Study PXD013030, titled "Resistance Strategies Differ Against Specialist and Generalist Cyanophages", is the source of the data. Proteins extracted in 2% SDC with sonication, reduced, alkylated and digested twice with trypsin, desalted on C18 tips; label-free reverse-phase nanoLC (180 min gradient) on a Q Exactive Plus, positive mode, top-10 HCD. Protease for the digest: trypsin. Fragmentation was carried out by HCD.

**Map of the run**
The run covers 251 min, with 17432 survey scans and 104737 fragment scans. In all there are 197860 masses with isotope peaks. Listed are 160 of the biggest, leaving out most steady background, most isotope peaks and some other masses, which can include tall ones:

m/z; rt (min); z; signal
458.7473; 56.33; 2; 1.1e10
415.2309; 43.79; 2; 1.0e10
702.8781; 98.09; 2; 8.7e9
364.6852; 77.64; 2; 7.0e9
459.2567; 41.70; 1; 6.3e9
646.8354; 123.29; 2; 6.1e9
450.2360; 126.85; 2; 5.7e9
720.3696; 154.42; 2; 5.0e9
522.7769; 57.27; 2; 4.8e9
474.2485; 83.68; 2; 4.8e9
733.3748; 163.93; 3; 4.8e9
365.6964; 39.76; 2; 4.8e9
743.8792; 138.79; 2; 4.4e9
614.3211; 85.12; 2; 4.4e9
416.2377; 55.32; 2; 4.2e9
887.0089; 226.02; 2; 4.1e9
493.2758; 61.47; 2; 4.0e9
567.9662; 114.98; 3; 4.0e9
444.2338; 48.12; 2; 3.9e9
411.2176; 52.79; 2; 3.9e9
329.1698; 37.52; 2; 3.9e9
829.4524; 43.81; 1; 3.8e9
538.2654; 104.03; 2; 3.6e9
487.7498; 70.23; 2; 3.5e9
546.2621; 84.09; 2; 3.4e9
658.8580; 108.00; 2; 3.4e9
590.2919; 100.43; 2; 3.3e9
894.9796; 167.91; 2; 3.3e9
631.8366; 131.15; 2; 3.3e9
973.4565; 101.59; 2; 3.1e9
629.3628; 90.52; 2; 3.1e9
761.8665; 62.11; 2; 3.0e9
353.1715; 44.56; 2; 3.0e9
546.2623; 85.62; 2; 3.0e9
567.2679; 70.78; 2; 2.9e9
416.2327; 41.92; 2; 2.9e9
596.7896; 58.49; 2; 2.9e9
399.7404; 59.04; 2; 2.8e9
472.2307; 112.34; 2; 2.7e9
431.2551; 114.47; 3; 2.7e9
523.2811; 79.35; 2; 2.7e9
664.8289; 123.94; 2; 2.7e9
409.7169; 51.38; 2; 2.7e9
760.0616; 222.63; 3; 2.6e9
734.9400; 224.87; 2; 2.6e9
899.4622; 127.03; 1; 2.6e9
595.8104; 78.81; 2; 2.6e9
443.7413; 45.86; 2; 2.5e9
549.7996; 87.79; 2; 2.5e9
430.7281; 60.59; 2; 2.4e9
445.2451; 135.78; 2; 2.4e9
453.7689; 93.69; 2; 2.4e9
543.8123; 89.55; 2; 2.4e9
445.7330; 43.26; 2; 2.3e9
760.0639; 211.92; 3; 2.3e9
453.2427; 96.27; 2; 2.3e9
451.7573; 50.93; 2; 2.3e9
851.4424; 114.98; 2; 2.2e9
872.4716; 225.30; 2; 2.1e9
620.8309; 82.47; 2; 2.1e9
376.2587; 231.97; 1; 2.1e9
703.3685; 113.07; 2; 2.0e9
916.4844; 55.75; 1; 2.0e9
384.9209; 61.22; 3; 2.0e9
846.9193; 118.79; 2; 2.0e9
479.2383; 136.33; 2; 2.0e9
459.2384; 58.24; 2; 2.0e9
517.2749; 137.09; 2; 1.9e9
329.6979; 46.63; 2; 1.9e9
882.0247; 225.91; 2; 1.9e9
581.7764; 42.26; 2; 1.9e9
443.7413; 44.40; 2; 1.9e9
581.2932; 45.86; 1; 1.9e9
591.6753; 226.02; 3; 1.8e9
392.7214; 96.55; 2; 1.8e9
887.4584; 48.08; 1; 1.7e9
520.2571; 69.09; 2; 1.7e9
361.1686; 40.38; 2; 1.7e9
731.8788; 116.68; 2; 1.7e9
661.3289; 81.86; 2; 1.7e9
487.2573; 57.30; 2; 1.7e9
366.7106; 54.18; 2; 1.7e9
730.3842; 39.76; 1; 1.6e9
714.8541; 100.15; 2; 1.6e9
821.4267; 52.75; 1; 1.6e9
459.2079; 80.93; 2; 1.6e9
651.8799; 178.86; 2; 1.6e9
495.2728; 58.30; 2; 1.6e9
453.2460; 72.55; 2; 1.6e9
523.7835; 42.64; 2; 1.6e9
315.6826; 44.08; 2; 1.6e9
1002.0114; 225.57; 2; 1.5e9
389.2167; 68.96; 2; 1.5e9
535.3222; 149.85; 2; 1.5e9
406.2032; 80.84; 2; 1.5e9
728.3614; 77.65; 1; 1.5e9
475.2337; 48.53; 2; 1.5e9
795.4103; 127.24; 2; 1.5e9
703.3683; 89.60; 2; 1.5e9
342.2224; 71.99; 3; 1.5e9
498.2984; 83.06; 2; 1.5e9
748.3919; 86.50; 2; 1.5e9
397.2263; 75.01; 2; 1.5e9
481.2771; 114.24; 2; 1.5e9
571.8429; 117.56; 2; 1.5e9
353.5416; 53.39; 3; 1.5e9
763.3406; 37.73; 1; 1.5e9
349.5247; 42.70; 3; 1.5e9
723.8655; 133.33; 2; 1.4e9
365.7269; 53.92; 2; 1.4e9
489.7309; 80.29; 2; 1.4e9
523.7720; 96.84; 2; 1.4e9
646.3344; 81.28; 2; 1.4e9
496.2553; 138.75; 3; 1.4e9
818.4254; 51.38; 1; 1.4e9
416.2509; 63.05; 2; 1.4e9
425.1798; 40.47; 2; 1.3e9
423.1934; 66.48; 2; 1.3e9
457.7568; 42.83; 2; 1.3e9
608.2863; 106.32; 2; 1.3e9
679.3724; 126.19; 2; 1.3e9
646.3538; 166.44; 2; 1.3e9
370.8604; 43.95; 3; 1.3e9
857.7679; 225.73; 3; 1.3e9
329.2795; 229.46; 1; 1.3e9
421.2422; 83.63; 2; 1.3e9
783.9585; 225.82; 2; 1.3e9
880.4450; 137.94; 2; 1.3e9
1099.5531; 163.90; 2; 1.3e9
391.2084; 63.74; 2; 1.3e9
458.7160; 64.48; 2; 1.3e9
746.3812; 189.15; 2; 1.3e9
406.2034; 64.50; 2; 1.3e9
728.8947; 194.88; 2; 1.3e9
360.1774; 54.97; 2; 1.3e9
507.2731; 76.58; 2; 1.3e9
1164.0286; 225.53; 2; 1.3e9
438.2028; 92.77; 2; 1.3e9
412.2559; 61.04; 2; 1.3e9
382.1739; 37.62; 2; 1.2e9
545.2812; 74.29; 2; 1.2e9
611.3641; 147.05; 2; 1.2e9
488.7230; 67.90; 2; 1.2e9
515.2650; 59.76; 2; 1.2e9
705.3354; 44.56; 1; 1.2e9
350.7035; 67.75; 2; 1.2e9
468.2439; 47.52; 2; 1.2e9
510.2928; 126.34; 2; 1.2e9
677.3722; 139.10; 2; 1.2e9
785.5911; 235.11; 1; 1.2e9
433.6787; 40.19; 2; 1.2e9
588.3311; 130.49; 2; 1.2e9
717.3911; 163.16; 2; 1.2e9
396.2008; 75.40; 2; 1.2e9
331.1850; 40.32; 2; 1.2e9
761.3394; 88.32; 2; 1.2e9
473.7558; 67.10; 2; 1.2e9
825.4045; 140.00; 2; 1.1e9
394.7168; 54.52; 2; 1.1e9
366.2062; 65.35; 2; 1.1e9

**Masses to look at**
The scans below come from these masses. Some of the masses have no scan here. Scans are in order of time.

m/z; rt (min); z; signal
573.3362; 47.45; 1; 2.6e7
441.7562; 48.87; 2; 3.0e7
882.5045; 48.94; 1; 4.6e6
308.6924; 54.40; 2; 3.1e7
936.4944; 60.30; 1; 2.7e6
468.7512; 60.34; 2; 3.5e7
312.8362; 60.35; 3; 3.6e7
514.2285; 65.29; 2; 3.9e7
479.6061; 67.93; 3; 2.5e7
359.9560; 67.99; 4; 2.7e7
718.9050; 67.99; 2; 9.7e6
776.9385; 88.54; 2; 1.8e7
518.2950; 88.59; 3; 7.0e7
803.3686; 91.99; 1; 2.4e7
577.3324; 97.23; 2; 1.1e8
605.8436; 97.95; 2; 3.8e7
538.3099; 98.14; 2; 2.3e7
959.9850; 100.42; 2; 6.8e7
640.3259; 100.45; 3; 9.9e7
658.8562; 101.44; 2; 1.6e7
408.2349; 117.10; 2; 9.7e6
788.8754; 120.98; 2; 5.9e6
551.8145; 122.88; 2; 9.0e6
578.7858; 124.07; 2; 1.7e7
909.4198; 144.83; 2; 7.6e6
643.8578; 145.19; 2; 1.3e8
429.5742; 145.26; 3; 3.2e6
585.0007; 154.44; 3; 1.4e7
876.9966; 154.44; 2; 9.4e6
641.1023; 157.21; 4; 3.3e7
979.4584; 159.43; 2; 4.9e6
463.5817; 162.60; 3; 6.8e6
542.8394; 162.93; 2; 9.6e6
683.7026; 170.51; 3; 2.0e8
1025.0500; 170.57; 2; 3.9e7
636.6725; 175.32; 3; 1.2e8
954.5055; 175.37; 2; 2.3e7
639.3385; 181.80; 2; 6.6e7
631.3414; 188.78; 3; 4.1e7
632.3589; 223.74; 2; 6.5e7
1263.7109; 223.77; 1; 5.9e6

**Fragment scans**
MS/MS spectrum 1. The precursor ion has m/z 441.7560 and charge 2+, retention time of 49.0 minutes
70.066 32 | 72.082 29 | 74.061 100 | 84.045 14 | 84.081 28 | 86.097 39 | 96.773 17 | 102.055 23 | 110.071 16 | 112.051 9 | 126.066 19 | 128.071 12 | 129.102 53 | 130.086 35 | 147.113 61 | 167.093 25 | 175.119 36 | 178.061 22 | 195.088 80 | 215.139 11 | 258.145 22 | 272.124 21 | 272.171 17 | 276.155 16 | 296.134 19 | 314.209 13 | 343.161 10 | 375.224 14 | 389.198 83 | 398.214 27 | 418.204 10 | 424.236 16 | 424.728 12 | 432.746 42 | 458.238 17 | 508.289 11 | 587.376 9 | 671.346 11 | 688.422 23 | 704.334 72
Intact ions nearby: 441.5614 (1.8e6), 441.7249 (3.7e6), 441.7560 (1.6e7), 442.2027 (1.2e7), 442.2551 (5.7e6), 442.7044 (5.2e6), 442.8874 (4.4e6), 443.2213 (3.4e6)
Putative peptide: GHTIVVEK
P(correct): 0.99
Peaks accounted for: y1 +K at 147.113, y2 +E at 276.155, y3 +V at 375.224, y5 +IV at 587.376, y6 +T at 688.422, b2 +GH at 195.088, b3 +T at 296.134, b5 +IV at 508.289, y1-H2O at 129.102, y1-NH3 at 130.086, y2-H2O at 258.145, a2 at 167.093, precursor-H2O 2+ at 432.746, TIV internal at 314.209, Imm-V at 72.082, Imm-T at 74.061, Imm-E-H2O at 84.045, Imm-K-NH3 at 84.081, Imm-L/I at 86.097, Imm-E at 102.055, Imm-H at 110.071

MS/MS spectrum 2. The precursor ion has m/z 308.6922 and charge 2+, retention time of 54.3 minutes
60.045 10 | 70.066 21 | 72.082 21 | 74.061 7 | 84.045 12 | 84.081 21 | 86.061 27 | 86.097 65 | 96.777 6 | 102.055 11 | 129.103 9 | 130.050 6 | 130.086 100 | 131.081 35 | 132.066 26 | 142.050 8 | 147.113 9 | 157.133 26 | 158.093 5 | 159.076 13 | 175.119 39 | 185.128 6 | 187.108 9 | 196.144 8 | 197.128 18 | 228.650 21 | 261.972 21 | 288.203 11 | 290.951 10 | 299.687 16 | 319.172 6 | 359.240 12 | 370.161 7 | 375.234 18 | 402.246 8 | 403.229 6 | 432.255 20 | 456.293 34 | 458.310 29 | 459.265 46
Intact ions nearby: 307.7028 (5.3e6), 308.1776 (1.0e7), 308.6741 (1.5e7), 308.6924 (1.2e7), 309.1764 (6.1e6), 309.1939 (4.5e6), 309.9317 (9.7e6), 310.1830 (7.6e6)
Putative peptide: no peptide assigned

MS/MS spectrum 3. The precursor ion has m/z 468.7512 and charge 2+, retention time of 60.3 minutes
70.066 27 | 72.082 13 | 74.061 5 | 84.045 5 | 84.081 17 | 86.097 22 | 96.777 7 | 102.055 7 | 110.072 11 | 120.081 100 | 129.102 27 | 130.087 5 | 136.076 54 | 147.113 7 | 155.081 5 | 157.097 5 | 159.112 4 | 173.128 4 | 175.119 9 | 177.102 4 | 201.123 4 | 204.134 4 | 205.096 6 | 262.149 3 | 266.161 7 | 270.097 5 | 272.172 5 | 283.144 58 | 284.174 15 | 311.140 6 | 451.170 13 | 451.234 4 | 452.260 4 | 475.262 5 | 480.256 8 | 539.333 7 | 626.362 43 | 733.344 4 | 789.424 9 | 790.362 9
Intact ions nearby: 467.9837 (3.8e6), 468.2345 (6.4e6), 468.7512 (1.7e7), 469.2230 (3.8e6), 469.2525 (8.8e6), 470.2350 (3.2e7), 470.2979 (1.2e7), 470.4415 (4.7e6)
Putative peptide: FYSGVVHK
P(correct): 0.99
Peaks accounted for: y1 +K at 147.113, y2 +H at 284.174, y5 +GVV at 539.333, y6 +S at 626.362, y7 +Y at 789.424, b2 +FY at 311.140, y1-H2O at 129.102, y1-NH3 at 130.087, y2-H2O at 266.161, a2 at 283.144, GV internal at 157.097, Imm-V at 72.082, Imm-K-NH3 at 84.081, Imm-H at 110.072, Imm-F at 120.081, Imm-Y at 136.076

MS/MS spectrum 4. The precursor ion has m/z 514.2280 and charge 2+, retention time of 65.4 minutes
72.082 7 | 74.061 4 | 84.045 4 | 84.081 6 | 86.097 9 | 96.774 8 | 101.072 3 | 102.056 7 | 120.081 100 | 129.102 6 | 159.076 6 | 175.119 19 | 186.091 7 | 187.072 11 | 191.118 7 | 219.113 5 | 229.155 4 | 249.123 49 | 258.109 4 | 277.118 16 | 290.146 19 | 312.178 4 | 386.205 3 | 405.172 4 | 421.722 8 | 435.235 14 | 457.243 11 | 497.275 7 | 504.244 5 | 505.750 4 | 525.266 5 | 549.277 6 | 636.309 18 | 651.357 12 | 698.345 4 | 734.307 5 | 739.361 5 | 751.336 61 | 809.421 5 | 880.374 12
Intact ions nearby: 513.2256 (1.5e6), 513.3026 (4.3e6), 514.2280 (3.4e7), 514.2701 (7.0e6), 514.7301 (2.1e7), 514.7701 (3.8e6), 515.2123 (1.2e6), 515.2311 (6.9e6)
Putative peptide: no confident match

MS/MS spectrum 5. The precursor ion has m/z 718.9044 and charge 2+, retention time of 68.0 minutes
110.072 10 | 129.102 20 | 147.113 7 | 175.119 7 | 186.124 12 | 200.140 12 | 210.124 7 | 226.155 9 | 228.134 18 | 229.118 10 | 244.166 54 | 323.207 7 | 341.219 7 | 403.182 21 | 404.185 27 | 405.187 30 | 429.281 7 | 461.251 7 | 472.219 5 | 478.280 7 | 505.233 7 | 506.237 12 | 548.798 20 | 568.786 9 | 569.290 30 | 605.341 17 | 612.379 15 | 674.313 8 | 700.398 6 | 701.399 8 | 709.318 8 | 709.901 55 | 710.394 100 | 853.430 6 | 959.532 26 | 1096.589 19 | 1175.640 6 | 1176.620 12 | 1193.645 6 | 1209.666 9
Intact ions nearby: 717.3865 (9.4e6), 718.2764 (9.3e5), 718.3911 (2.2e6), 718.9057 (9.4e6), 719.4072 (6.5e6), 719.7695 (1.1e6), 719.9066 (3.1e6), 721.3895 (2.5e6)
Putative peptide: QVIHGTSWVGKPK
P(correct): 0.99
Peaks accounted for: y1 +K at 147.113, y2 +P at 244.166, y4 +GK at 429.281, y9 at 959.532, y10 +H at 1096.589, y10 2+ at 548.798, y11 +I at 1209.666, y11 2+ at 605.341, b2 +QV at 228.134, b3 +I at 341.219, b4 +H at 478.280, b11 at 1193.645, y1-H2O at 129.102, y2-H2O at 226.155, b2-H2O at 210.124, b3-H2O at 323.207, b4-NH3 at 461.251, b11-H2O at 1175.640, b11-NH3 at 1176.620, a2 at 200.140, precursor-H2O 2+ at 709.901, precursor-NH3 2+ at 710.394, GK internal at 186.124, Imm-H at 110.072

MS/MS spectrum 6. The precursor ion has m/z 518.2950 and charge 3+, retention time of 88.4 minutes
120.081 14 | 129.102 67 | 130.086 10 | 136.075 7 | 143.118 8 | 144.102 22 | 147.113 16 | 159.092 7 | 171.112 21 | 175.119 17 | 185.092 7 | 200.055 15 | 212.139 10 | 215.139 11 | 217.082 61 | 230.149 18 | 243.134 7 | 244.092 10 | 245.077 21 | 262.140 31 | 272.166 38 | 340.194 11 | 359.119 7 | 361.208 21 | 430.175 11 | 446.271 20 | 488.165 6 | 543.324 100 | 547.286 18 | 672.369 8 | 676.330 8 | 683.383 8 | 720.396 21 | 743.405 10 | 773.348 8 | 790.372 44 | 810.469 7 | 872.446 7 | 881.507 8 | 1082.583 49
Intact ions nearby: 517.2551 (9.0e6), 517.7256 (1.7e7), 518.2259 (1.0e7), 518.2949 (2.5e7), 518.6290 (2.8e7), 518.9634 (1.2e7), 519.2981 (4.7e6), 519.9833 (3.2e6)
Putative peptide: IGATKPLEAEPGTIR
P(correct): 0.99
Peaks accounted for: y1 +R at 175.119, y4 +GTI at 446.271, y5 +P at 543.324, y5 2+ at 272.166, y6 +E at 672.369, y7 +A at 743.405, y8 +E at 872.446, y10 +PL at 1082.583, y14 2+ at 720.396, b2 +IG at 171.112, b8 at 810.469, b9 +A at 881.507, a2 at 143.118, TK-H2O internal at 212.139, TI internal at 215.139, TK internal at 230.149, LE internal at 243.134

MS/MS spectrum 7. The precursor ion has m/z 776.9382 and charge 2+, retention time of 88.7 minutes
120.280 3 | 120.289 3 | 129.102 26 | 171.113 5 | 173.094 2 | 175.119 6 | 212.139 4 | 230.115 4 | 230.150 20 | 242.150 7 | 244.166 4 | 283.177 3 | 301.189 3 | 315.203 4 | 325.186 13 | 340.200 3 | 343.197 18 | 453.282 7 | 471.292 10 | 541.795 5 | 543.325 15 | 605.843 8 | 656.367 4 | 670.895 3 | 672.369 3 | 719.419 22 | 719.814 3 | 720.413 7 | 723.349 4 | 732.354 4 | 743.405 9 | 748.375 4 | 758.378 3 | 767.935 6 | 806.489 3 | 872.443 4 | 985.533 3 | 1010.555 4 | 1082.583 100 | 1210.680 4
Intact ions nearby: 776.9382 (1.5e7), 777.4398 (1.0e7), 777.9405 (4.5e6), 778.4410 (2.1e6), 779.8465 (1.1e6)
Same neutral mass as scan 6, in a different charge state and at about the same time. The peaks in common include that scan's b2, y1, y5, y6, y7, y8 and y10.
Putative peptide: IGATKPLEAEPGTIR
P(correct): 0.99
Peaks accounted for: y1 +R at 175.119, y5 at 543.325, y6 +E at 672.369, y7 +A at 743.405, y8 +E at 872.443, y9 +L at 985.533, y10 +P at 1082.583, y10 2+ at 541.795, y11 +K at 1210.680, y11 2+ at 605.843, y12 2+ +T at 656.367, b2 +IG at 171.113, b3 +A at 242.150, b4 +T at 343.197, b5 +K at 471.292, b10 at 1010.555, b4-H2O at 325.186, b5-H2O at 453.282, a4 at 315.203, precursor-H2O 2+ at 767.935, AT internal at 173.094, TK-H2O internal at 212.139, GAT internal at 230.115, TK internal at 230.150, ATK-H2O internal at 283.177, ATK internal at 301.189

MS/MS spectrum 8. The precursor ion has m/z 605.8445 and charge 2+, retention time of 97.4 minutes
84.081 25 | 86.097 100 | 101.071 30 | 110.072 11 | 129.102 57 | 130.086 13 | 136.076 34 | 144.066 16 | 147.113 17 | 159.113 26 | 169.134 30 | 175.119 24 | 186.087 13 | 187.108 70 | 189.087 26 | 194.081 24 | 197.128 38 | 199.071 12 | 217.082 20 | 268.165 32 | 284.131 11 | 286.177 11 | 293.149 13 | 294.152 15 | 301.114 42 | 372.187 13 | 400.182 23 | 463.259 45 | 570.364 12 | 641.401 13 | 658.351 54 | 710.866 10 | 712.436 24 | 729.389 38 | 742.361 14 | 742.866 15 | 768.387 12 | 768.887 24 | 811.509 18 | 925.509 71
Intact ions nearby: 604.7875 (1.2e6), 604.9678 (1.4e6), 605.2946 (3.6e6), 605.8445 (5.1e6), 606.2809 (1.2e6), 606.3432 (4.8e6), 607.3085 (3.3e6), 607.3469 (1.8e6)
Putative peptide: (+57.02)-AGDVVAAGPVLGK
P(correct): 0.70
Peaks accounted for: y1 +K at 147.113, y6 at 570.364, y7 +A at 641.401, y8 +A at 712.436, y9 +V at 811.509, b2 +(+57.02)-AG at 186.087, b3 +D at 301.114, b4 +V at 400.182, y1-H2O at 129.102, y1-NH3 at 130.086, y2-NH3 at 187.108, a1 at 101.071, a4 at 372.187, Imm-K-NH3 at 84.081, Imm-L/I at 86.097

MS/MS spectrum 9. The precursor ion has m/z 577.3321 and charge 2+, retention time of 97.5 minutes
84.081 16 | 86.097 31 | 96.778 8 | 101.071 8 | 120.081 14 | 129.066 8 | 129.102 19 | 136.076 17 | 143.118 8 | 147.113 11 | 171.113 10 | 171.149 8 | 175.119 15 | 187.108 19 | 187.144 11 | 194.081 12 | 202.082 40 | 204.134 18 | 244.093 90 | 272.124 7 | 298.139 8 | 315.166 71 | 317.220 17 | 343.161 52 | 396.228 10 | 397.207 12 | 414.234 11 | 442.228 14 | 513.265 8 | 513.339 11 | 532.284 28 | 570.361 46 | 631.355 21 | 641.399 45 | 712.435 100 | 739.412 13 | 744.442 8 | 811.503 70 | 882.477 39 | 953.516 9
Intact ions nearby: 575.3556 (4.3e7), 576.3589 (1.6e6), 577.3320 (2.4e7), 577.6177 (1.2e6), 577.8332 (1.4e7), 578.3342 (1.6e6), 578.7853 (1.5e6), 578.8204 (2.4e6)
Putative peptide: AGDVVAAGPVLGK
P(correct): 0.99
Peaks accounted for: y1 +K at 147.113, y2 +G at 204.134, y3 +L at 317.220, y5 +PV at 513.339, y6 +G at 570.361, y7 +A at 641.399, y8 +A at 712.435, y9 +V at 811.503, b2 +AG at 129.066, b3 +D at 244.093, b4 +V at 343.161, b5 +V at 442.228, b6 +A at 513.265, y1-H2O at 129.102, y2-NH3 at 187.108, a2 at 101.071, a4 at 315.166, a5 at 414.234, VA-CO internal at 143.118, VA internal at 171.113, GDV internal at 272.124, Imm-K-NH3 at 84.081, Imm-L/I at 86.097

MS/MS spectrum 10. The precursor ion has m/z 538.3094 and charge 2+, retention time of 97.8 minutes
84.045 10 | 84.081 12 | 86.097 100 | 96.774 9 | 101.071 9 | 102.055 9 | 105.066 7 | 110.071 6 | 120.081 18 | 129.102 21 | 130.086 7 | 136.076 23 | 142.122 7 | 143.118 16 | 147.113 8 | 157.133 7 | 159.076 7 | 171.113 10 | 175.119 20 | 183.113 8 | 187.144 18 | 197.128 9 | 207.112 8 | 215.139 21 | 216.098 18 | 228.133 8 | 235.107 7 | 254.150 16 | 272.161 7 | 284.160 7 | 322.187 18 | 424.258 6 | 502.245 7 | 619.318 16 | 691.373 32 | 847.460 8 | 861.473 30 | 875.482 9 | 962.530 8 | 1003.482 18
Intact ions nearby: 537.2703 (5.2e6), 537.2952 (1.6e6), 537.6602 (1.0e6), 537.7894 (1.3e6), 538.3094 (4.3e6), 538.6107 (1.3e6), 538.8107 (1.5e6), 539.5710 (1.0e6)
Putative peptide: ITGIGTTLSGR
P(correct): 0.99
Peaks accounted for: y1 +R at 175.119, y7 at 691.373, y9 +GI at 861.473, y10 +T at 962.530, b2 +IT at 215.139, b3 +G at 272.161, b2-H2O at 197.128, b3-H2O at 254.150, b5-H2O at 424.258, a2 at 187.144, GI-CO internal at 143.118, TG internal at 159.076, GI internal at 171.113, GIG internal at 228.133, Imm-L/I at 86.097

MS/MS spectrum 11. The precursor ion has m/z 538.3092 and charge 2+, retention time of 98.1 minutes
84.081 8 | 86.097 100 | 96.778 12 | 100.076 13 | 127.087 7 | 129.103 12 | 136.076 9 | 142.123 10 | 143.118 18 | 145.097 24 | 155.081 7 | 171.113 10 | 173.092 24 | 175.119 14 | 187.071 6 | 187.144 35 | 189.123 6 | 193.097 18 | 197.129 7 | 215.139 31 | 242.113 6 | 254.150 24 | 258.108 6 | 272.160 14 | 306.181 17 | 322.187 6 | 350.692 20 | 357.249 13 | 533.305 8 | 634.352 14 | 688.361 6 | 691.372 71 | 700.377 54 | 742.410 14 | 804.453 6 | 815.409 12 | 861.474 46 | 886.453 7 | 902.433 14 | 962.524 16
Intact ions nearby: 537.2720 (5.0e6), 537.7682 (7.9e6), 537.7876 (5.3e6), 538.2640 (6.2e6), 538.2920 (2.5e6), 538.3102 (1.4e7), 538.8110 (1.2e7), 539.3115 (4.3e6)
The same precursor as scan 10 and at about the same time. The peaks in common include that scan's b2, b3, y1, y7, y9 and y10.
Putative peptide: ITGIGTTLSGR
P(correct): 0.99
Peaks accounted for: y1 +R at 175.119, y5 at 533.305, y6 +T at 634.352, y7 +G at 691.372, y8 +I at 804.453, y9 +G at 861.474, y10 +T at 962.524, b2 +IT at 215.139, b3 +G at 272.160, b2-H2O at 197.129, b3-H2O at 254.150, a2 at 187.144, GI-CO internal at 143.118, GI internal at 171.113, Imm-L/I at 86.097

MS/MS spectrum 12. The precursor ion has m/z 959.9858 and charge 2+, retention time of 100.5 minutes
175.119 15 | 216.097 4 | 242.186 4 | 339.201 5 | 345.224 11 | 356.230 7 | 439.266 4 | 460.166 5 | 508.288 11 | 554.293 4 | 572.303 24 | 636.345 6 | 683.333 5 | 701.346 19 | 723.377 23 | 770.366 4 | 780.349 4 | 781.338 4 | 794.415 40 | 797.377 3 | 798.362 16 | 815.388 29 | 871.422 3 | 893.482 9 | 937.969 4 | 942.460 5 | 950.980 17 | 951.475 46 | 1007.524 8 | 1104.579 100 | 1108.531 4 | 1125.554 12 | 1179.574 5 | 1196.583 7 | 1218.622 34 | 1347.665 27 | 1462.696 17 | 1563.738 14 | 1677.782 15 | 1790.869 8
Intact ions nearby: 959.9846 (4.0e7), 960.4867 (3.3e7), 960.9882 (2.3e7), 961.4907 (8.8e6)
Putative peptide: KLNTDENPNVASQYGIR
P(correct): 0.99
Peaks accounted for: y1 +R at 175.119, y3 +GI at 345.224, y4 +Y at 508.288, y5 +Q at 636.345, y6 +S at 723.377, y7 +A at 794.415, y8 +V at 893.482, y9 +N at 1007.524, y10 +P at 1104.579, y11 +N at 1218.622, y12 +E at 1347.665, y13 +D at 1462.696, y14 +T at 1563.738, y15 +N at 1677.782, y16 +L at 1790.869, b2 +KL at 242.186, b3 +N at 356.230, b5 +TD at 572.303, b6 +E at 701.346, b7 +N at 815.388, b10 +PNV at 1125.554, b11 +A at 1196.583, b3-NH3 at 339.201, b4-H2O at 439.266, b5-H2O at 554.293, b6-H2O at 683.333, b7-H2O at 797.377, b7-NH3 at 798.362, b10-NH3 at 1108.531, b11-NH3 at 1179.574, precursor-H2O 2+ at 950.980, precursor-NH3 2+ at 951.475, NT internal at 216.097, NTDE internal at 460.166

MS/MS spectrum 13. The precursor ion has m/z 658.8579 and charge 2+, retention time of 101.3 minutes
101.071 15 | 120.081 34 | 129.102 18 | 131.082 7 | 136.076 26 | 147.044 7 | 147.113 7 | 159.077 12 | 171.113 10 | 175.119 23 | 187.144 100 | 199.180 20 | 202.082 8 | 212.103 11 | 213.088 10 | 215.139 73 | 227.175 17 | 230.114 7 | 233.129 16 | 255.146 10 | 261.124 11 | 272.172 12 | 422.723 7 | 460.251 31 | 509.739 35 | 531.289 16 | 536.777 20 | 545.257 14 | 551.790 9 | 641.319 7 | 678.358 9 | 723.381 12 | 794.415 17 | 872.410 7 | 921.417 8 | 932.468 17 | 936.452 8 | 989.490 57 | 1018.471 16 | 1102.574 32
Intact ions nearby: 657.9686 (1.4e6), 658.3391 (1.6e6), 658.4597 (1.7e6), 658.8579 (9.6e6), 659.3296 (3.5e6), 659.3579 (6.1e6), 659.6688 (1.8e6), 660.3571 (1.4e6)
Putative peptide: TIIGGGDSVAAVEK
P(correct): 0.90
Peaks accounted for: y1 +K at 147.113, y10 at 932.468, y11 +G at 989.490, y12 +I at 1102.574, y12 2+ at 551.790, b2 +TI at 215.139, y1-H2O at 129.102, a2 at 187.144

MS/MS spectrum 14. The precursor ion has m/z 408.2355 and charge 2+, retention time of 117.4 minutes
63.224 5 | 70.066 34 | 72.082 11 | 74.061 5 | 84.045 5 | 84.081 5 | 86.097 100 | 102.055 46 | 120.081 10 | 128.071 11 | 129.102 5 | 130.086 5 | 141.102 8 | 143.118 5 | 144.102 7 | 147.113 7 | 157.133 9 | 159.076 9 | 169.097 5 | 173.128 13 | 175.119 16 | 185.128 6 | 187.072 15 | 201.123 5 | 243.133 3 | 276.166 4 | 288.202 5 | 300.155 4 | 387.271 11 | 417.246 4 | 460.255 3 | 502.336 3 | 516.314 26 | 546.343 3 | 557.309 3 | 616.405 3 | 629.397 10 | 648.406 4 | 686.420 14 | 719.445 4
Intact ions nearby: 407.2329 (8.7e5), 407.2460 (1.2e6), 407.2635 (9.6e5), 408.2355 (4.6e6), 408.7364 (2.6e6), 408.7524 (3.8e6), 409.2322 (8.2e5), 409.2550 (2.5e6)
Putative peptide: EGIDIIR
P(correct): 0.80
Not ruled out: ELGVEIR - 0.05
Peaks accounted for (top candidate): y1 +R at 175.119, y2 +I at 288.202, y4 +DI at 516.314, y5 +I at 629.397, y6 +G at 686.420, b2 +EG at 187.072, b3 +I at 300.155, a1 at 102.055, a2 at 159.076, Imm-E-H2O at 84.045, Imm-L/I at 86.097

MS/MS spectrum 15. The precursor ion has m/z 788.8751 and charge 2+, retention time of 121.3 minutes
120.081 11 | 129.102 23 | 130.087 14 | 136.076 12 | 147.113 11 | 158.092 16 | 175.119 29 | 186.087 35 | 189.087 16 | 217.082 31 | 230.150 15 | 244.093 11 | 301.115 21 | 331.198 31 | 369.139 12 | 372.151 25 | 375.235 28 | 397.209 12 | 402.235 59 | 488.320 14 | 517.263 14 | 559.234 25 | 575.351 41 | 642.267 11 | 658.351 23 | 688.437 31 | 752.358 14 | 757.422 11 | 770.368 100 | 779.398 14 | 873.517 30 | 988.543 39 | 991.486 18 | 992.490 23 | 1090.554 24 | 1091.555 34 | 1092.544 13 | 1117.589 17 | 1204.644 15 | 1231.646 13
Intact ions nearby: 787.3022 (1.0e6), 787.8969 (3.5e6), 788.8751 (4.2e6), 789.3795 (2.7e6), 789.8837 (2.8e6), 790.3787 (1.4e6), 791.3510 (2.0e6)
Putative peptide: SEENEDGQLSLSIR
P(correct): 0.99
Peaks accounted for: y1 +R at 175.119, y3 +SI at 375.235, y4 +L at 488.320, y5 +S at 575.351, y6 +L at 688.437, y8 +GQ at 873.517, y9 +D at 988.543, y10 +E at 1117.589, b2 +SE at 217.082, y1-NH3 at 158.092, a2 at 189.087, DGQ internal at 301.115

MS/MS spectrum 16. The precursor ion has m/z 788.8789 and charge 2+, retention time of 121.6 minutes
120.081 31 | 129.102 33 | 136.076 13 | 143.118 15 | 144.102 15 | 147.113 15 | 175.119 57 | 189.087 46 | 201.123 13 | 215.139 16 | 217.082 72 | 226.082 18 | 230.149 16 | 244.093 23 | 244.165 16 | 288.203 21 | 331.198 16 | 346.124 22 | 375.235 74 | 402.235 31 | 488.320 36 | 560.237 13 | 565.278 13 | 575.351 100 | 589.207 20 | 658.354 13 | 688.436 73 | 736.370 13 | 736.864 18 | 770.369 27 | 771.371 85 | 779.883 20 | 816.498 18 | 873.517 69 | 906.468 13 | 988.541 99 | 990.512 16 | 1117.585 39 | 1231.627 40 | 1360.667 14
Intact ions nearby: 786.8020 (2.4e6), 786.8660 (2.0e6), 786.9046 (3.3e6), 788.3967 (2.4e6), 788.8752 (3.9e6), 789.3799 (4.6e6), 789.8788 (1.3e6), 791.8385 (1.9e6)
The same precursor as scan 15 and at about the same time. Shared peaks include scan 15's y1, y3, y4, y5, y6, y8, y9 and y10.
Putative peptide: SEENEDGQLSLSIR
P(correct): 0.99
Peaks accounted for: y1 +R at 175.119, y2 +I at 288.203, y3 +S at 375.235, y4 +L at 488.320, y5 +S at 575.351, y6 +L at 688.436, y7 +Q at 816.498, y8 +G at 873.517, y9 +D at 988.541, y10 +E at 1117.585, y11 +N at 1231.627, y12 +E at 1360.667, b2 +SE at 217.082, b3 +E at 346.124, b5 +NE at 589.207, a2 at 189.087, LS internal at 201.123, EN-H2O internal at 226.082, EN internal at 244.093

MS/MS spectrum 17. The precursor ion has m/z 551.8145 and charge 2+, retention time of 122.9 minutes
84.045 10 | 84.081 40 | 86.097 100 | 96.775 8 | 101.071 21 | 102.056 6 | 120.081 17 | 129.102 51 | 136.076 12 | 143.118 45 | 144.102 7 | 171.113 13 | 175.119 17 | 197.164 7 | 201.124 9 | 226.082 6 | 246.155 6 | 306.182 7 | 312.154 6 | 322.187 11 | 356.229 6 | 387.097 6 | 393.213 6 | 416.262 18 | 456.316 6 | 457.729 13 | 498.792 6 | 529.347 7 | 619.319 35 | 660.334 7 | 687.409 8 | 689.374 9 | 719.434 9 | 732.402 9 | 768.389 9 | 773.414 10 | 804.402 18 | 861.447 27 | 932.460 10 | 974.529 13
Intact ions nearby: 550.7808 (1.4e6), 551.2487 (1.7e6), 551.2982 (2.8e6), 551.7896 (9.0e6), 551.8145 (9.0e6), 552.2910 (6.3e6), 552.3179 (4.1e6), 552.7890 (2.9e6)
Putative peptide: KLLEPEAFR
P(correct): 0.99
Peaks accounted for: y1 +R at 175.119, y2 +F at 322.187, y5 +PEA at 619.319, y7 +LE at 861.447, y8 +L at 974.529, Imm-E-H2O at 84.045, Imm-K-NH3 at 84.081, Imm-L/I at 86.097, Imm-E at 102.056, Imm-F at 120.081

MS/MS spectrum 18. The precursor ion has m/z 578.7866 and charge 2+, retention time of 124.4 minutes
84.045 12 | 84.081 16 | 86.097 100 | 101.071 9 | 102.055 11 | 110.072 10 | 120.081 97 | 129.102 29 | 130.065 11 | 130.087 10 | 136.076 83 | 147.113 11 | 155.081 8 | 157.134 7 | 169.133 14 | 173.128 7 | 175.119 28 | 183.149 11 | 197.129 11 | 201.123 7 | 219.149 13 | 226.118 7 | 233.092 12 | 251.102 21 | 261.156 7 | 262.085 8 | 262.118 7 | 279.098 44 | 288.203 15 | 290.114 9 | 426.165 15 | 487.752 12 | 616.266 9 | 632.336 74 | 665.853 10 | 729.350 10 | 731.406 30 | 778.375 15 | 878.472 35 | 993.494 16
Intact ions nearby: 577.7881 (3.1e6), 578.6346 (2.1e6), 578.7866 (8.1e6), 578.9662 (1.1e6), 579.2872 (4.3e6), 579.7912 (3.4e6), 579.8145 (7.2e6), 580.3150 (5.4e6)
Putative peptide: YDFVSQEIR
P(correct): 0.60
Not ruled out: YDFVSQELR - 0.35
Peaks accounted for (top candidate): y1 +R at 175.119, y2 +I at 288.203, y5 +SQE at 632.336, y6 +V at 731.406, y7 +F at 878.472, y8 +D at 993.494, b2 +YD at 279.098, b3 +F at 426.165, a2 at 251.102, Imm-E-H2O at 84.045, Imm-L/I at 86.097, Imm-Q at 101.071, Imm-E at 102.055, Imm-F at 120.081, Imm-Y at 136.076

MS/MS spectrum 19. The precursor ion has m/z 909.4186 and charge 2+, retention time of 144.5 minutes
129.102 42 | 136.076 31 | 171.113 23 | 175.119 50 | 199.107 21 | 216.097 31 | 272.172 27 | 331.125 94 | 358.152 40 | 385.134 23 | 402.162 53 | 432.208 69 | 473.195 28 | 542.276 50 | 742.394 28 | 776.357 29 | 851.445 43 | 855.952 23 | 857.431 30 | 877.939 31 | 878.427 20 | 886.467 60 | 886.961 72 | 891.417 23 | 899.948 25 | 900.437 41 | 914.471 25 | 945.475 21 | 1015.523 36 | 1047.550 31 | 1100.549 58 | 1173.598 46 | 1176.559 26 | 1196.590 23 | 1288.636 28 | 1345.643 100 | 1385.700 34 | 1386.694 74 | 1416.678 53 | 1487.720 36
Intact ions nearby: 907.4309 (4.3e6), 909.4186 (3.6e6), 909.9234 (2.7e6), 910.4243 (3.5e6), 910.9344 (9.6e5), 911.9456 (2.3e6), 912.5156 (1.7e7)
Putative peptide: TNDAAGDGTTTATVLAHAM
P(correct): 0.99
Peaks accounted for: y3 +HAM at 358.152, y5 +LA at 542.276, y7 +TV at 742.394, y9 +TA at 914.471, y10 +T at 1015.523, y12 +GT at 1173.598, y13 +D at 1288.636, y14 +G at 1345.643, y15 +A at 1416.678, y16 +A at 1487.720, b2 +TN at 216.097, b3 +D at 331.125, b4 +A at 402.162, b5 +A at 473.195, b4-NH3 at 385.134

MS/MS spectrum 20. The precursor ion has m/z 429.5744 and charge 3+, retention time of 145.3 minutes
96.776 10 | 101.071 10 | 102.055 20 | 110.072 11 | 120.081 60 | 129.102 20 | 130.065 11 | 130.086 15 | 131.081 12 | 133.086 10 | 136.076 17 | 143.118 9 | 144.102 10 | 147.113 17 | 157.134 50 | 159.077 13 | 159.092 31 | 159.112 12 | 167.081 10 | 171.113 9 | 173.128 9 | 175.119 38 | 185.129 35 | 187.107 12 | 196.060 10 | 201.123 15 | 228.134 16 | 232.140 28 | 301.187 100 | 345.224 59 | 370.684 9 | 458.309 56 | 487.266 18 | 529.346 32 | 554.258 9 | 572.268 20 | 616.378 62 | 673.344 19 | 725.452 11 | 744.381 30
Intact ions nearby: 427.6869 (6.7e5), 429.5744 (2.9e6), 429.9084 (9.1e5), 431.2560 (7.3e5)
Putative peptide: VQAGSEVSALLGR
P(correct): 0.99
Peaks accounted for: y1 +R at 175.119, y2 +G at 232.140, y3 +L at 345.224, y4 +L at 458.309, y5 +A at 529.346, y6 +S at 616.378, b2 +VQ at 228.134, b6 at 572.268, b6-H2O at 554.258, Imm-Q at 101.071, Imm-E at 102.055

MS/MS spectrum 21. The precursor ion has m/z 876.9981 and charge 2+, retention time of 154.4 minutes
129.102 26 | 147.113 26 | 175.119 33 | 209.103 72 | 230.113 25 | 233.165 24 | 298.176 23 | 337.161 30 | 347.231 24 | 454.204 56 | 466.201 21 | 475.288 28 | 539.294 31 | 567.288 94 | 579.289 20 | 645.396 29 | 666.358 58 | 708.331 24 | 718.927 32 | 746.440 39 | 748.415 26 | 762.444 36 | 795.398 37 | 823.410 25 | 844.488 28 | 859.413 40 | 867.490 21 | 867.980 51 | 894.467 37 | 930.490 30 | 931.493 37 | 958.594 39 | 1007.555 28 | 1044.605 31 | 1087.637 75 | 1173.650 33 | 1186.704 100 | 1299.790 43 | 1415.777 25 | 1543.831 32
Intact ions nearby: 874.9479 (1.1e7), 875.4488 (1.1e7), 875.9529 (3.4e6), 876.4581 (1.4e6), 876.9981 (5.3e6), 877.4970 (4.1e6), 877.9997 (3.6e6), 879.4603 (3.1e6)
Putative peptide: TQSHLVEVLTGIQTVK
P(correct): 0.99
Peaks accounted for: y1 +K at 147.113, y3 +TV at 347.231, y4 +Q at 475.288, y6 +GI at 645.396, y7 +T at 746.440, y9 +VL at 958.594, y10 +E at 1087.637, y11 +V at 1186.704, y12 +L at 1299.790, y13 2+ +H at 718.927, y14 2+ +S at 762.444, b2 +TQ at 230.113, b4 +SH at 454.204, b5 +L at 567.288, b6 +V at 666.358, b7 +E at 795.398, b8 +V at 894.467, b9 +L at 1007.555, y1-H2O at 129.102, a5 at 539.294

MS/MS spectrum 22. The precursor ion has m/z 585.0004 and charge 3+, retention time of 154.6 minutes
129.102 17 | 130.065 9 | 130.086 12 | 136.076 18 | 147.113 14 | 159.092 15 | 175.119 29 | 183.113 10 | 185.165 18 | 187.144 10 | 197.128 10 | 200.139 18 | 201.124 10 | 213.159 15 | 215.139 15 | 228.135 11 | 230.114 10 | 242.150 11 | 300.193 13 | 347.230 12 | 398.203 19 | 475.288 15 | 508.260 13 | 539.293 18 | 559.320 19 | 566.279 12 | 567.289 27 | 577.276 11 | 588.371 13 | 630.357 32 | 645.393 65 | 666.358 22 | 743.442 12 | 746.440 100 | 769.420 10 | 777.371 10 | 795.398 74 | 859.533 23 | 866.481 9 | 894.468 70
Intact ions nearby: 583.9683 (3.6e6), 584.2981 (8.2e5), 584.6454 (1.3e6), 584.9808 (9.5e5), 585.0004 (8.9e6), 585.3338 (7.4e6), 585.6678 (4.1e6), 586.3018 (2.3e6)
The same neutral mass as scan 21, at another charge and at about the same time. Shared peaks include scan 21's b6, b7, b8, y1, y3, y4, y6 and y7.
Putative peptide: TQSHLVEVLTGIQTVK
P(correct): 0.99
Peaks accounted for: y1 +K at 147.113, y3 +TV at 347.230, y4 +Q at 475.288, y5 +I at 588.371, y6 +G at 645.393, y7 +T at 746.440, y8 +L at 859.533, b2 +TQ at 230.114, b5 +SHL at 567.289, b6 +V at 666.358, b7 +E at 795.398, b7 2+ at 398.203, b8 +V at 894.468, y1-H2O at 129.102, y1-NH3 at 130.086, a5 at 539.293, a8 at 866.481, TV-H2O internal at 183.113, LV-CO internal at 185.165, LT-CO internal at 187.144, LT-H2O internal at 197.128, TV internal at 201.124, LV internal at 213.159, LT internal at 215.139, IQ internal at 242.150

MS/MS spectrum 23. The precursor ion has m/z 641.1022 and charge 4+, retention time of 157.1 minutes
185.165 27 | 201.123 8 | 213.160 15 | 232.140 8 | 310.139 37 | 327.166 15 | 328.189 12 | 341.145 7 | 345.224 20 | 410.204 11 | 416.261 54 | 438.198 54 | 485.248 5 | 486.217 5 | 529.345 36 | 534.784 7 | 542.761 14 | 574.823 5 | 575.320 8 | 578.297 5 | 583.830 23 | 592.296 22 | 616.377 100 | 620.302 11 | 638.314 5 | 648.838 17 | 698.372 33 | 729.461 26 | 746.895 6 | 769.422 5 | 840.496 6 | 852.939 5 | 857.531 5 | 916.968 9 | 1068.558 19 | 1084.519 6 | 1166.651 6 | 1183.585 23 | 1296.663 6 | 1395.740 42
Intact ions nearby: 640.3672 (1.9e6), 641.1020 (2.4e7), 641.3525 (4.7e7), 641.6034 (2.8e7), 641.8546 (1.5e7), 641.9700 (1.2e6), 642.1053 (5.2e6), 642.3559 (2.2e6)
Putative peptide: LVDPEGQHAHVLVPPDQLSLAIGR
P(correct): 0.99
Peaks accounted for: y2 +GR at 232.140, y3 +I at 345.224, y4 +A at 416.261, y5 +L at 529.345, y6 +S at 616.377, y7 +L at 729.461, y11 at 1166.651, y11 2+ at 583.830, b2 +LV at 213.160, b3 +D at 328.189, b10 at 1084.519, b10 2+ at 542.761, b11 +V at 1183.585, b11 2+ at 592.296, b12 +L at 1296.663, b12 2+ at 648.838, b13 +V at 1395.740, b13 2+ at 698.372, b14 2+ +P at 746.895, b16 2+ +PD at 852.939, b17 2+ +Q at 916.968, y8-NH3 at 840.496, y11-H2O 2+ at 574.823, y11-NH3 2+ at 575.320, a2 at 185.165, LS internal at 201.123, PPD internal at 310.139, PDQ internal at 341.145, PPDQ internal at 438.198, PPDQLS internal at 638.314

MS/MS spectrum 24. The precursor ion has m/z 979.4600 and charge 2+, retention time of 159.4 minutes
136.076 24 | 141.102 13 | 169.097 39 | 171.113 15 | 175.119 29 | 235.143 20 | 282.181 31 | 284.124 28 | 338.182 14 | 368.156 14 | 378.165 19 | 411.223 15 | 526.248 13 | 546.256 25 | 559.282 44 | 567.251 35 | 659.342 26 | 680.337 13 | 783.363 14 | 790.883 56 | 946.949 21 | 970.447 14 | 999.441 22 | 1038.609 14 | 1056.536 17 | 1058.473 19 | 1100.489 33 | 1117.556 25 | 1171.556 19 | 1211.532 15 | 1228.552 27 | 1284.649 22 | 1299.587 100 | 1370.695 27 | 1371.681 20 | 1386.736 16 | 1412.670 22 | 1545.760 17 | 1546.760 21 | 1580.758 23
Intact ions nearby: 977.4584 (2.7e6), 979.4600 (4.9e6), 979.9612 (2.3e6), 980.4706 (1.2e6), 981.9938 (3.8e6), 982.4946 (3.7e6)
Putative peptide: VYDPAIAQTSEWADYTK
P(correct): 0.99
Peaks accounted for: y3 +YTK at 411.223, y4 +D at 526.248, y6 +WA at 783.363, y8 +SE at 999.441, y9 +T at 1100.489, y10 +Q at 1228.552, y11 +A at 1299.587, y12 +I at 1412.670, y14 +PA at 1580.758, y14 2+ at 790.883, b3 +VYD at 378.165, b5 +PA at 546.256, b6 +I at 659.342, a2 at 235.143, PA-CO internal at 141.102, PA internal at 169.097, PAI internal at 282.181, DPA internal at 284.124, Imm-Y at 136.076

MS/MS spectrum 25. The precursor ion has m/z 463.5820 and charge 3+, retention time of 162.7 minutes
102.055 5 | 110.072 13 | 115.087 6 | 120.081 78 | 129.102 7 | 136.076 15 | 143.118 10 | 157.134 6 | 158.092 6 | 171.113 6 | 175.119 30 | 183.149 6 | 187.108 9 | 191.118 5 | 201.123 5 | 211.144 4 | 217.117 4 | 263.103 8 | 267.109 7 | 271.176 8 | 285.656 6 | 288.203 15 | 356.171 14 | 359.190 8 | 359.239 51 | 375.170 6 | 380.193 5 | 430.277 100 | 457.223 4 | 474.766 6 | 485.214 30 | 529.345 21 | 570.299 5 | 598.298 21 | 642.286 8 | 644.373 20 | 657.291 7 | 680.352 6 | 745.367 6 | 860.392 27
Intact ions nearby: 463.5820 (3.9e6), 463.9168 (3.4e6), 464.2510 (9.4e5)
Putative peptide: AFHEIFDVAALR
P(correct): 0.99
Peaks accounted for: y1 +R at 175.119, y2 +L at 288.203, y3 +A at 359.239, y4 +A at 430.277, y5 +V at 529.345, y6 +D at 644.373, b3 +AFH at 356.171, b4 +E at 485.214, b5 +I at 598.298, b6 +F at 745.367, b7 +D at 860.392, y1-NH3 at 158.092, y2-NH3 at 271.176, a2 at 191.118, a4 at 457.223, a5 at 570.299, VA-CO internal at 143.118, VA internal at 171.113, FD internal at 263.103, HE internal at 267.109, HEI internal at 380.193, Imm-E at 102.055, Imm-H at 110.072, Imm-F at 120.081

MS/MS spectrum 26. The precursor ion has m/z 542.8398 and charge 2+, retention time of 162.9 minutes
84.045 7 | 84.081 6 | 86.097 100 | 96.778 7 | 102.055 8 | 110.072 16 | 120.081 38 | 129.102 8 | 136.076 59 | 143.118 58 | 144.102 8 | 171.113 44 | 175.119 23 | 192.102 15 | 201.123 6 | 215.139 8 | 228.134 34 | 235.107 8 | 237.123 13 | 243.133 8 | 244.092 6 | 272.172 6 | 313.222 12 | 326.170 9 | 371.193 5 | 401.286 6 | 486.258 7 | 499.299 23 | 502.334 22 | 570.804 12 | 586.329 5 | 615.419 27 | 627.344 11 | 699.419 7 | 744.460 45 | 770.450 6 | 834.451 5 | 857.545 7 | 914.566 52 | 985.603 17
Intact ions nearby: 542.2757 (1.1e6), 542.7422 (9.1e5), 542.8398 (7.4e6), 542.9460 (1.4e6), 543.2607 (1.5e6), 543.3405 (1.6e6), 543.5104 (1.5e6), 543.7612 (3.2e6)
Putative peptide: VAGLEITLIR
P(correct): 0.99
Peaks accounted for: y1 +R at 175.119, y3 +LI at 401.286, y4 +T at 502.334, y5 +I at 615.419, y6 +E at 744.460, y7 +L at 857.545, y8 +G at 914.566, y9 +A at 985.603, b2 +VA at 171.113, b3 +G at 228.134, a2 at 143.118, IT internal at 215.139, LE internal at 243.133, AGLE internal at 371.193, Imm-E-H2O at 84.045, Imm-L/I at 86.097, Imm-E at 102.055

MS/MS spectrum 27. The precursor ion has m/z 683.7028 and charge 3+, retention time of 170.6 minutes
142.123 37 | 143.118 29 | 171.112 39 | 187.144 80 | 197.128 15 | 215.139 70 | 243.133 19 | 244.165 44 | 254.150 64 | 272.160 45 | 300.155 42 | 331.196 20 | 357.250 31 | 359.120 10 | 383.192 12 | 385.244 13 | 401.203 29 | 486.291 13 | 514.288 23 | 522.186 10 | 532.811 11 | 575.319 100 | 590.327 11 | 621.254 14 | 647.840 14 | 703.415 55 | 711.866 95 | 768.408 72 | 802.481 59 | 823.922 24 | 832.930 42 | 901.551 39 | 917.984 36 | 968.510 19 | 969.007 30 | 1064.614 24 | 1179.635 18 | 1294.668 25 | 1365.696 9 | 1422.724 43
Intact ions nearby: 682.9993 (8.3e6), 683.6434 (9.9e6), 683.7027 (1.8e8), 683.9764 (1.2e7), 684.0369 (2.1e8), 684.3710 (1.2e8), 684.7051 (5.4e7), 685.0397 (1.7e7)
Putative peptide: ITGLELGADDYVVKPFSPK
P(correct): 0.99
Peaks accounted for: y2 +PK at 244.165, y3 +S at 331.196, y5 +PF at 575.319, y6 +K at 703.415, y7 +V at 802.481, y8 +V at 901.551, y9 +Y at 1064.614, y9 2+ at 532.811, y10 +D at 1179.635, y10 2+ at 590.327, y11 +D at 1294.668, y11 2+ at 647.840, y12 +A at 1365.696, y13 +G at 1422.724, y13 2+ at 711.866, y14 2+ +L at 768.408, y15 2+ +E at 832.930, y17 2+ +GL at 917.984, y18 2+ +T at 968.510, b2 +IT at 215.139, b3 +G at 272.160, b4 +L at 385.244, b5 +E at 514.288, y15-H2O 2+ at 823.922, b2-H2O at 197.128, b3-H2O at 254.150, a2 at 187.144, a4 at 357.250, a5 at 486.291, GL-CO internal at 143.118, GL internal at 171.112, LE internal at 243.133, GLE internal at 300.155, GADD internal at 359.120, TGLE internal at 401.203, y18 2+ iso1 at 969.007

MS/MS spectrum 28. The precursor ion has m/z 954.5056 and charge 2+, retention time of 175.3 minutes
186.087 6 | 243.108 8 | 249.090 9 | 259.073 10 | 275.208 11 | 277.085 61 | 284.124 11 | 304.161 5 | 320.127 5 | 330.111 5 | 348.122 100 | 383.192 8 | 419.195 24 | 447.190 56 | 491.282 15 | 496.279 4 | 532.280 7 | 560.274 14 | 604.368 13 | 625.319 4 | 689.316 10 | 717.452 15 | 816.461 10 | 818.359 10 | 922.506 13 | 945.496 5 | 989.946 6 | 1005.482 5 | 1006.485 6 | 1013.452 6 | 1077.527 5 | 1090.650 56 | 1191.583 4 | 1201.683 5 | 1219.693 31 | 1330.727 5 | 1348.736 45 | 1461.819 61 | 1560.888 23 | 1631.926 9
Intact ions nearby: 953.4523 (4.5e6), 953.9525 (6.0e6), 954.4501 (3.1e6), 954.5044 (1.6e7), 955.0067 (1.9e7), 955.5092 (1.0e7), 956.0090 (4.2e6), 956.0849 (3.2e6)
Putative peptide: M(+15.99)EAVLEEPYILLTDKK
P(correct): 0.99
Peaks accounted for: y2 +KK at 275.208, y4 +TD at 491.282, y5 +L at 604.368, y6 +L at 717.452, y9 +PYI at 1090.650, y10 +E at 1219.693, y11 +E at 1348.736, y12 +L at 1461.819, y13 +V at 1560.888, y14 +A at 1631.926, y14 2+ at 816.461, b2 +M(+15.99)E at 277.085, b3 +A at 348.122, b4 +V at 447.190, b5 +L at 560.274, b6 +E at 689.316, b7 +E at 818.359, y10-H2O at 1201.683, y11-H2O at 1330.727, b2-H2O at 259.073, b3-CH4SO at 284.124, b3-H2O at 330.111, b4-CH4SO at 383.192, b5-CH4SO at 496.279, b6-CH4SO at 625.319, a2 at 249.090, a3 at 320.127, a4 at 419.195, a5 at 532.280, precursor-CH4SO 2+ at 922.506, precursor-H2O 2+ at 945.496

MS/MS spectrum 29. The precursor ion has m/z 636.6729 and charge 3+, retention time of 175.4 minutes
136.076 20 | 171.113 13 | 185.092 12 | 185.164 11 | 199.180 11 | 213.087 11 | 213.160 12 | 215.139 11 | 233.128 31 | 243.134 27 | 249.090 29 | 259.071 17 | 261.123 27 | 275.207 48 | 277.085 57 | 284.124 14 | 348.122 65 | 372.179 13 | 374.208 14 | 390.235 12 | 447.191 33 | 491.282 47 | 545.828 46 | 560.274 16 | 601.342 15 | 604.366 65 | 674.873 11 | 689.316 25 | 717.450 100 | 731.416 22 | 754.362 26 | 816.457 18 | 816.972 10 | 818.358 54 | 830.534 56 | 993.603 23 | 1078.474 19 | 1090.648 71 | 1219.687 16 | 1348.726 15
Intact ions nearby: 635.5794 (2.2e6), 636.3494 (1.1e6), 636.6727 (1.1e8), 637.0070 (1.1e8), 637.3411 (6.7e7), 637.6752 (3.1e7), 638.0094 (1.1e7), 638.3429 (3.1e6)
The same neutral mass as scan 28, in a different charge state and at about the same time. Shared peaks include that scan's b7, y2, y4, y5, y6, y9, y10 and y11.
Putative peptide: M(+15.99)EAVLEEPYILLTDKK
P(correct): 0.99
Peaks accounted for: y2 +KK at 275.207, y3 +D at 390.235, y4 +T at 491.282, y5 +L at 604.366, y6 +L at 717.450, y7 +I at 830.534, y8 +Y at 993.603, y9 +P at 1090.648, y9 2+ at 545.828, y10 +E at 1219.687, y11 +E at 1348.726, y11 2+ at 674.873, y12 2+ +L at 731.416, b2 +M(+15.99)E at 277.085, b3 +A at 348.122, b4 +V at 447.191, b5 +L at 560.274, b6 +E at 689.316, b7 +E at 818.358, b9 +PY at 1078.474, y10-H2O 2+ at 601.342, b2-CH4SO at 213.087, b3-CH4SO at 284.124, b7-CH4SO at 754.362, a2 at 249.090, AV internal at 171.113, VL-CO internal at 185.164, VL internal at 213.160, LT internal at 215.139, PY-CO internal at 233.128, LE internal at 243.134, PY internal at 261.123, LEE internal at 372.179, PYI internal at 374.208, Imm-Y at 136.076

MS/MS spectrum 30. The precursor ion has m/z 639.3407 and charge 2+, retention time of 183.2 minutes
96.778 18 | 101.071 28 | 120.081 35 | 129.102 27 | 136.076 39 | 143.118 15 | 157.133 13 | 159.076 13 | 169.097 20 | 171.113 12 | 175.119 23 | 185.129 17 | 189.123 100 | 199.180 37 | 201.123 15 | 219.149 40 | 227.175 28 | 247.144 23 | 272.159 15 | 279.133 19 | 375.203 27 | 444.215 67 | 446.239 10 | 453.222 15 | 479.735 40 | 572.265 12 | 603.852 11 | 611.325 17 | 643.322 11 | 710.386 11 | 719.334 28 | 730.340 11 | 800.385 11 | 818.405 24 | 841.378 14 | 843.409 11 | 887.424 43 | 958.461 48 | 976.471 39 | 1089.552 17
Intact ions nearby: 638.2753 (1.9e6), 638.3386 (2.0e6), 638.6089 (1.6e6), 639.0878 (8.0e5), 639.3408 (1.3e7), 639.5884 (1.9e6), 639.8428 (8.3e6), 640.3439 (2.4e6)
Putative peptide: FVQAGSEVSALLG
P(correct): 0.99
Peaks accounted for: y2 +LG at 189.123, b2 +FV at 247.144, b3 +Q at 375.203, b4 +A at 446.239, b7 +GSE at 719.334, b8 +V at 818.405, b10 +SA at 976.471, b11 +L at 1089.552, y2-H2O at 171.113, b8-H2O at 800.385, b9-H2O at 887.424, b10-H2O at 958.461, a2 at 219.149, AL-CO internal at 157.133, SA internal at 159.076, AL internal at 185.129, LL-CO internal at 199.180, LL internal at 227.175, SAL internal at 272.159, Imm-Q at 101.071, Imm-F at 120.081

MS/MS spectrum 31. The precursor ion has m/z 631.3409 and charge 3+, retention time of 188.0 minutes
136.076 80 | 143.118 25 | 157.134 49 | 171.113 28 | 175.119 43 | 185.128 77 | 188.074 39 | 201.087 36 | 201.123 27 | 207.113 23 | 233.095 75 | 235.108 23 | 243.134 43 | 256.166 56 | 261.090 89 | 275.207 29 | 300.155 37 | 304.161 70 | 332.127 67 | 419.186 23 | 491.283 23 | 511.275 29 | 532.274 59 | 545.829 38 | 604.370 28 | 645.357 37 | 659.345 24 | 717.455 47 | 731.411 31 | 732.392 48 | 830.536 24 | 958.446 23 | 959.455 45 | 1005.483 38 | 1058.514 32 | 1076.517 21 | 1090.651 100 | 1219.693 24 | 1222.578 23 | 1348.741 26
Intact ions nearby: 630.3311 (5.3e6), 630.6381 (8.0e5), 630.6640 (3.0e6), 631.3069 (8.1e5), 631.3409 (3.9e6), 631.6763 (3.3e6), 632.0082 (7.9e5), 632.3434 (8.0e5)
Relative to scan 28, this peptide measures about 16.00 Da lighter. Recurring here: scan 28's y2, y4, y5, y6, y9, y10 and y11. Shifted by that mass: scan 28's b2 to 261.090, b3 to 332.127.
Putative peptide: MEAVLEEPYILLTDKK
P(correct): 0.99
Peaks accounted for: y2 +KK at 275.207, y4 +TD at 491.283, y5 +L at 604.370, y6 +L at 717.455, y7 +I at 830.536, y9 +PY at 1090.651, y9 2+ at 545.829, y10 +E at 1219.693, y11 +E at 1348.741, y12 2+ +L at 731.411, b2 +ME at 261.090, b3 +A at 332.127, a2 at 233.095, AV-CO internal at 143.118, AV internal at 171.113, EA internal at 201.087, LE internal at 243.134, EAV internal at 300.155, Imm-Y at 136.076

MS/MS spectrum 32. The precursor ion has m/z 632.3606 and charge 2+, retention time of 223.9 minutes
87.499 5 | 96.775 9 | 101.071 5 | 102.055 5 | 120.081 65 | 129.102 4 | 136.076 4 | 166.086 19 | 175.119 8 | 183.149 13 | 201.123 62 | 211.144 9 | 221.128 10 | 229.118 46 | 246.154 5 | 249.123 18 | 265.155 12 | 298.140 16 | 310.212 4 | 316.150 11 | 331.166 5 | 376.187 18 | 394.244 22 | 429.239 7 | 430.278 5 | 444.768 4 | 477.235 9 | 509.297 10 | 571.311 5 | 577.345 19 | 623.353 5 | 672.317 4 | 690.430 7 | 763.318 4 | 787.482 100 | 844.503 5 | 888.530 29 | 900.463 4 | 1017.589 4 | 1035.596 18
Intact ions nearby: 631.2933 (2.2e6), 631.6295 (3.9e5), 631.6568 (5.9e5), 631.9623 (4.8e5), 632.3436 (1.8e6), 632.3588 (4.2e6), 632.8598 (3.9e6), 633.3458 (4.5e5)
Putative peptide: DLFTPLFAIAR
P(correct): 0.95
Peaks accounted for: y1 +R at 175.119, y2 +A at 246.154, y4 +AI at 430.278, y5 +F at 577.345, y6 +L at 690.430, y7 +P at 787.482, y7 2+ at 394.244, y8 +T at 888.530, y8 2+ at 444.768, y9 +F at 1035.596, b2 +DL at 229.118, b3 +F at 376.187, b4 +T at 477.235, y9-H2O at 1017.589, y9-H2O 2+ at 509.297, a2 at 201.123, precursor-H2O 2+ at 623.353, PL-CO internal at 183.149, PL internal at 211.144, FT-CO internal at 221.128, FT internal at 249.123, Imm-F at 120.081

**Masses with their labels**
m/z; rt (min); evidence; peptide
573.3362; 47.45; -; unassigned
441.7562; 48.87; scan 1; GHTIVVEK
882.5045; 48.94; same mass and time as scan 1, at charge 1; GHTIVVEK
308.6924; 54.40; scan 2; unassigned
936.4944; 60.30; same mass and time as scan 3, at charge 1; FYSGVVHK
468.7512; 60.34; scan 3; FYSGVVHK
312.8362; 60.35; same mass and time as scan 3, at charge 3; FYSGVVHK
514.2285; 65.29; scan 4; unassigned
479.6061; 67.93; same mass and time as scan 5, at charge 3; QVIHGTSWVGKPK
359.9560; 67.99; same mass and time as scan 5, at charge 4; QVIHGTSWVGKPK
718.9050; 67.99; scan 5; QVIHGTSWVGKPK
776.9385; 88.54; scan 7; IGATKPLEAEPGTIR
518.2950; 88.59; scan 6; IGATKPLEAEPGTIR
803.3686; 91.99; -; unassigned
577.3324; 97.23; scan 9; AGDVVAAGPVLGK
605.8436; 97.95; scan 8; (+57.02)-AGDVVAAGPVLGK (uncertain)
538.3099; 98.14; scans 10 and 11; ITGIGTTLSGR
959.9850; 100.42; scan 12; KLNTDENPNVASQYGIR
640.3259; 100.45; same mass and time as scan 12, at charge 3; KLNTDENPNVASQYGIR
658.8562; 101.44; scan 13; TIIGGGDSVAAVEK
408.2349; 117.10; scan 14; EGIDIIR (uncertain)
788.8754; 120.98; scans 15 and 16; SEENEDGQLSLSIR
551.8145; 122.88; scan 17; KLLEPEAFR
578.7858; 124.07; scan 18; YDFVSQEIR (I or L uncertain)
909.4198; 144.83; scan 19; TNDAAGDGTTTATVLAHAM
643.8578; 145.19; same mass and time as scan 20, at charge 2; VQAGSEVSALLGR
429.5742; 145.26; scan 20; VQAGSEVSALLGR
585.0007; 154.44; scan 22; TQSHLVEVLTGIQTVK
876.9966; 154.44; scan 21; TQSHLVEVLTGIQTVK
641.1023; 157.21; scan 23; LVDPEGQHAHVLVPPDQLSLAIGR
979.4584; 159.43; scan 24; VYDPAIAQTSEWADYTK
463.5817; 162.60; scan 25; AFHEIFDVAALR
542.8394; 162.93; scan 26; VAGLEITLIR
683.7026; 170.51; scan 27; ITGLELGADDYVVKPFSPK
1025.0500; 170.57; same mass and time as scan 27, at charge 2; ITGLELGADDYVVKPFSPK
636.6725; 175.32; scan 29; M(+15.99)EAVLEEPYILLTDKK
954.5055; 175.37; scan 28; M(+15.99)EAVLEEPYILLTDKK
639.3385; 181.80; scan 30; FVQAGSEVSALLG
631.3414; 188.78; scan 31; MEAVLEEPYILLTDKK
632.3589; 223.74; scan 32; DLFTPLFAIAR
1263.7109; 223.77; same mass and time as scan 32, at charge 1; DLFTPLFAIAR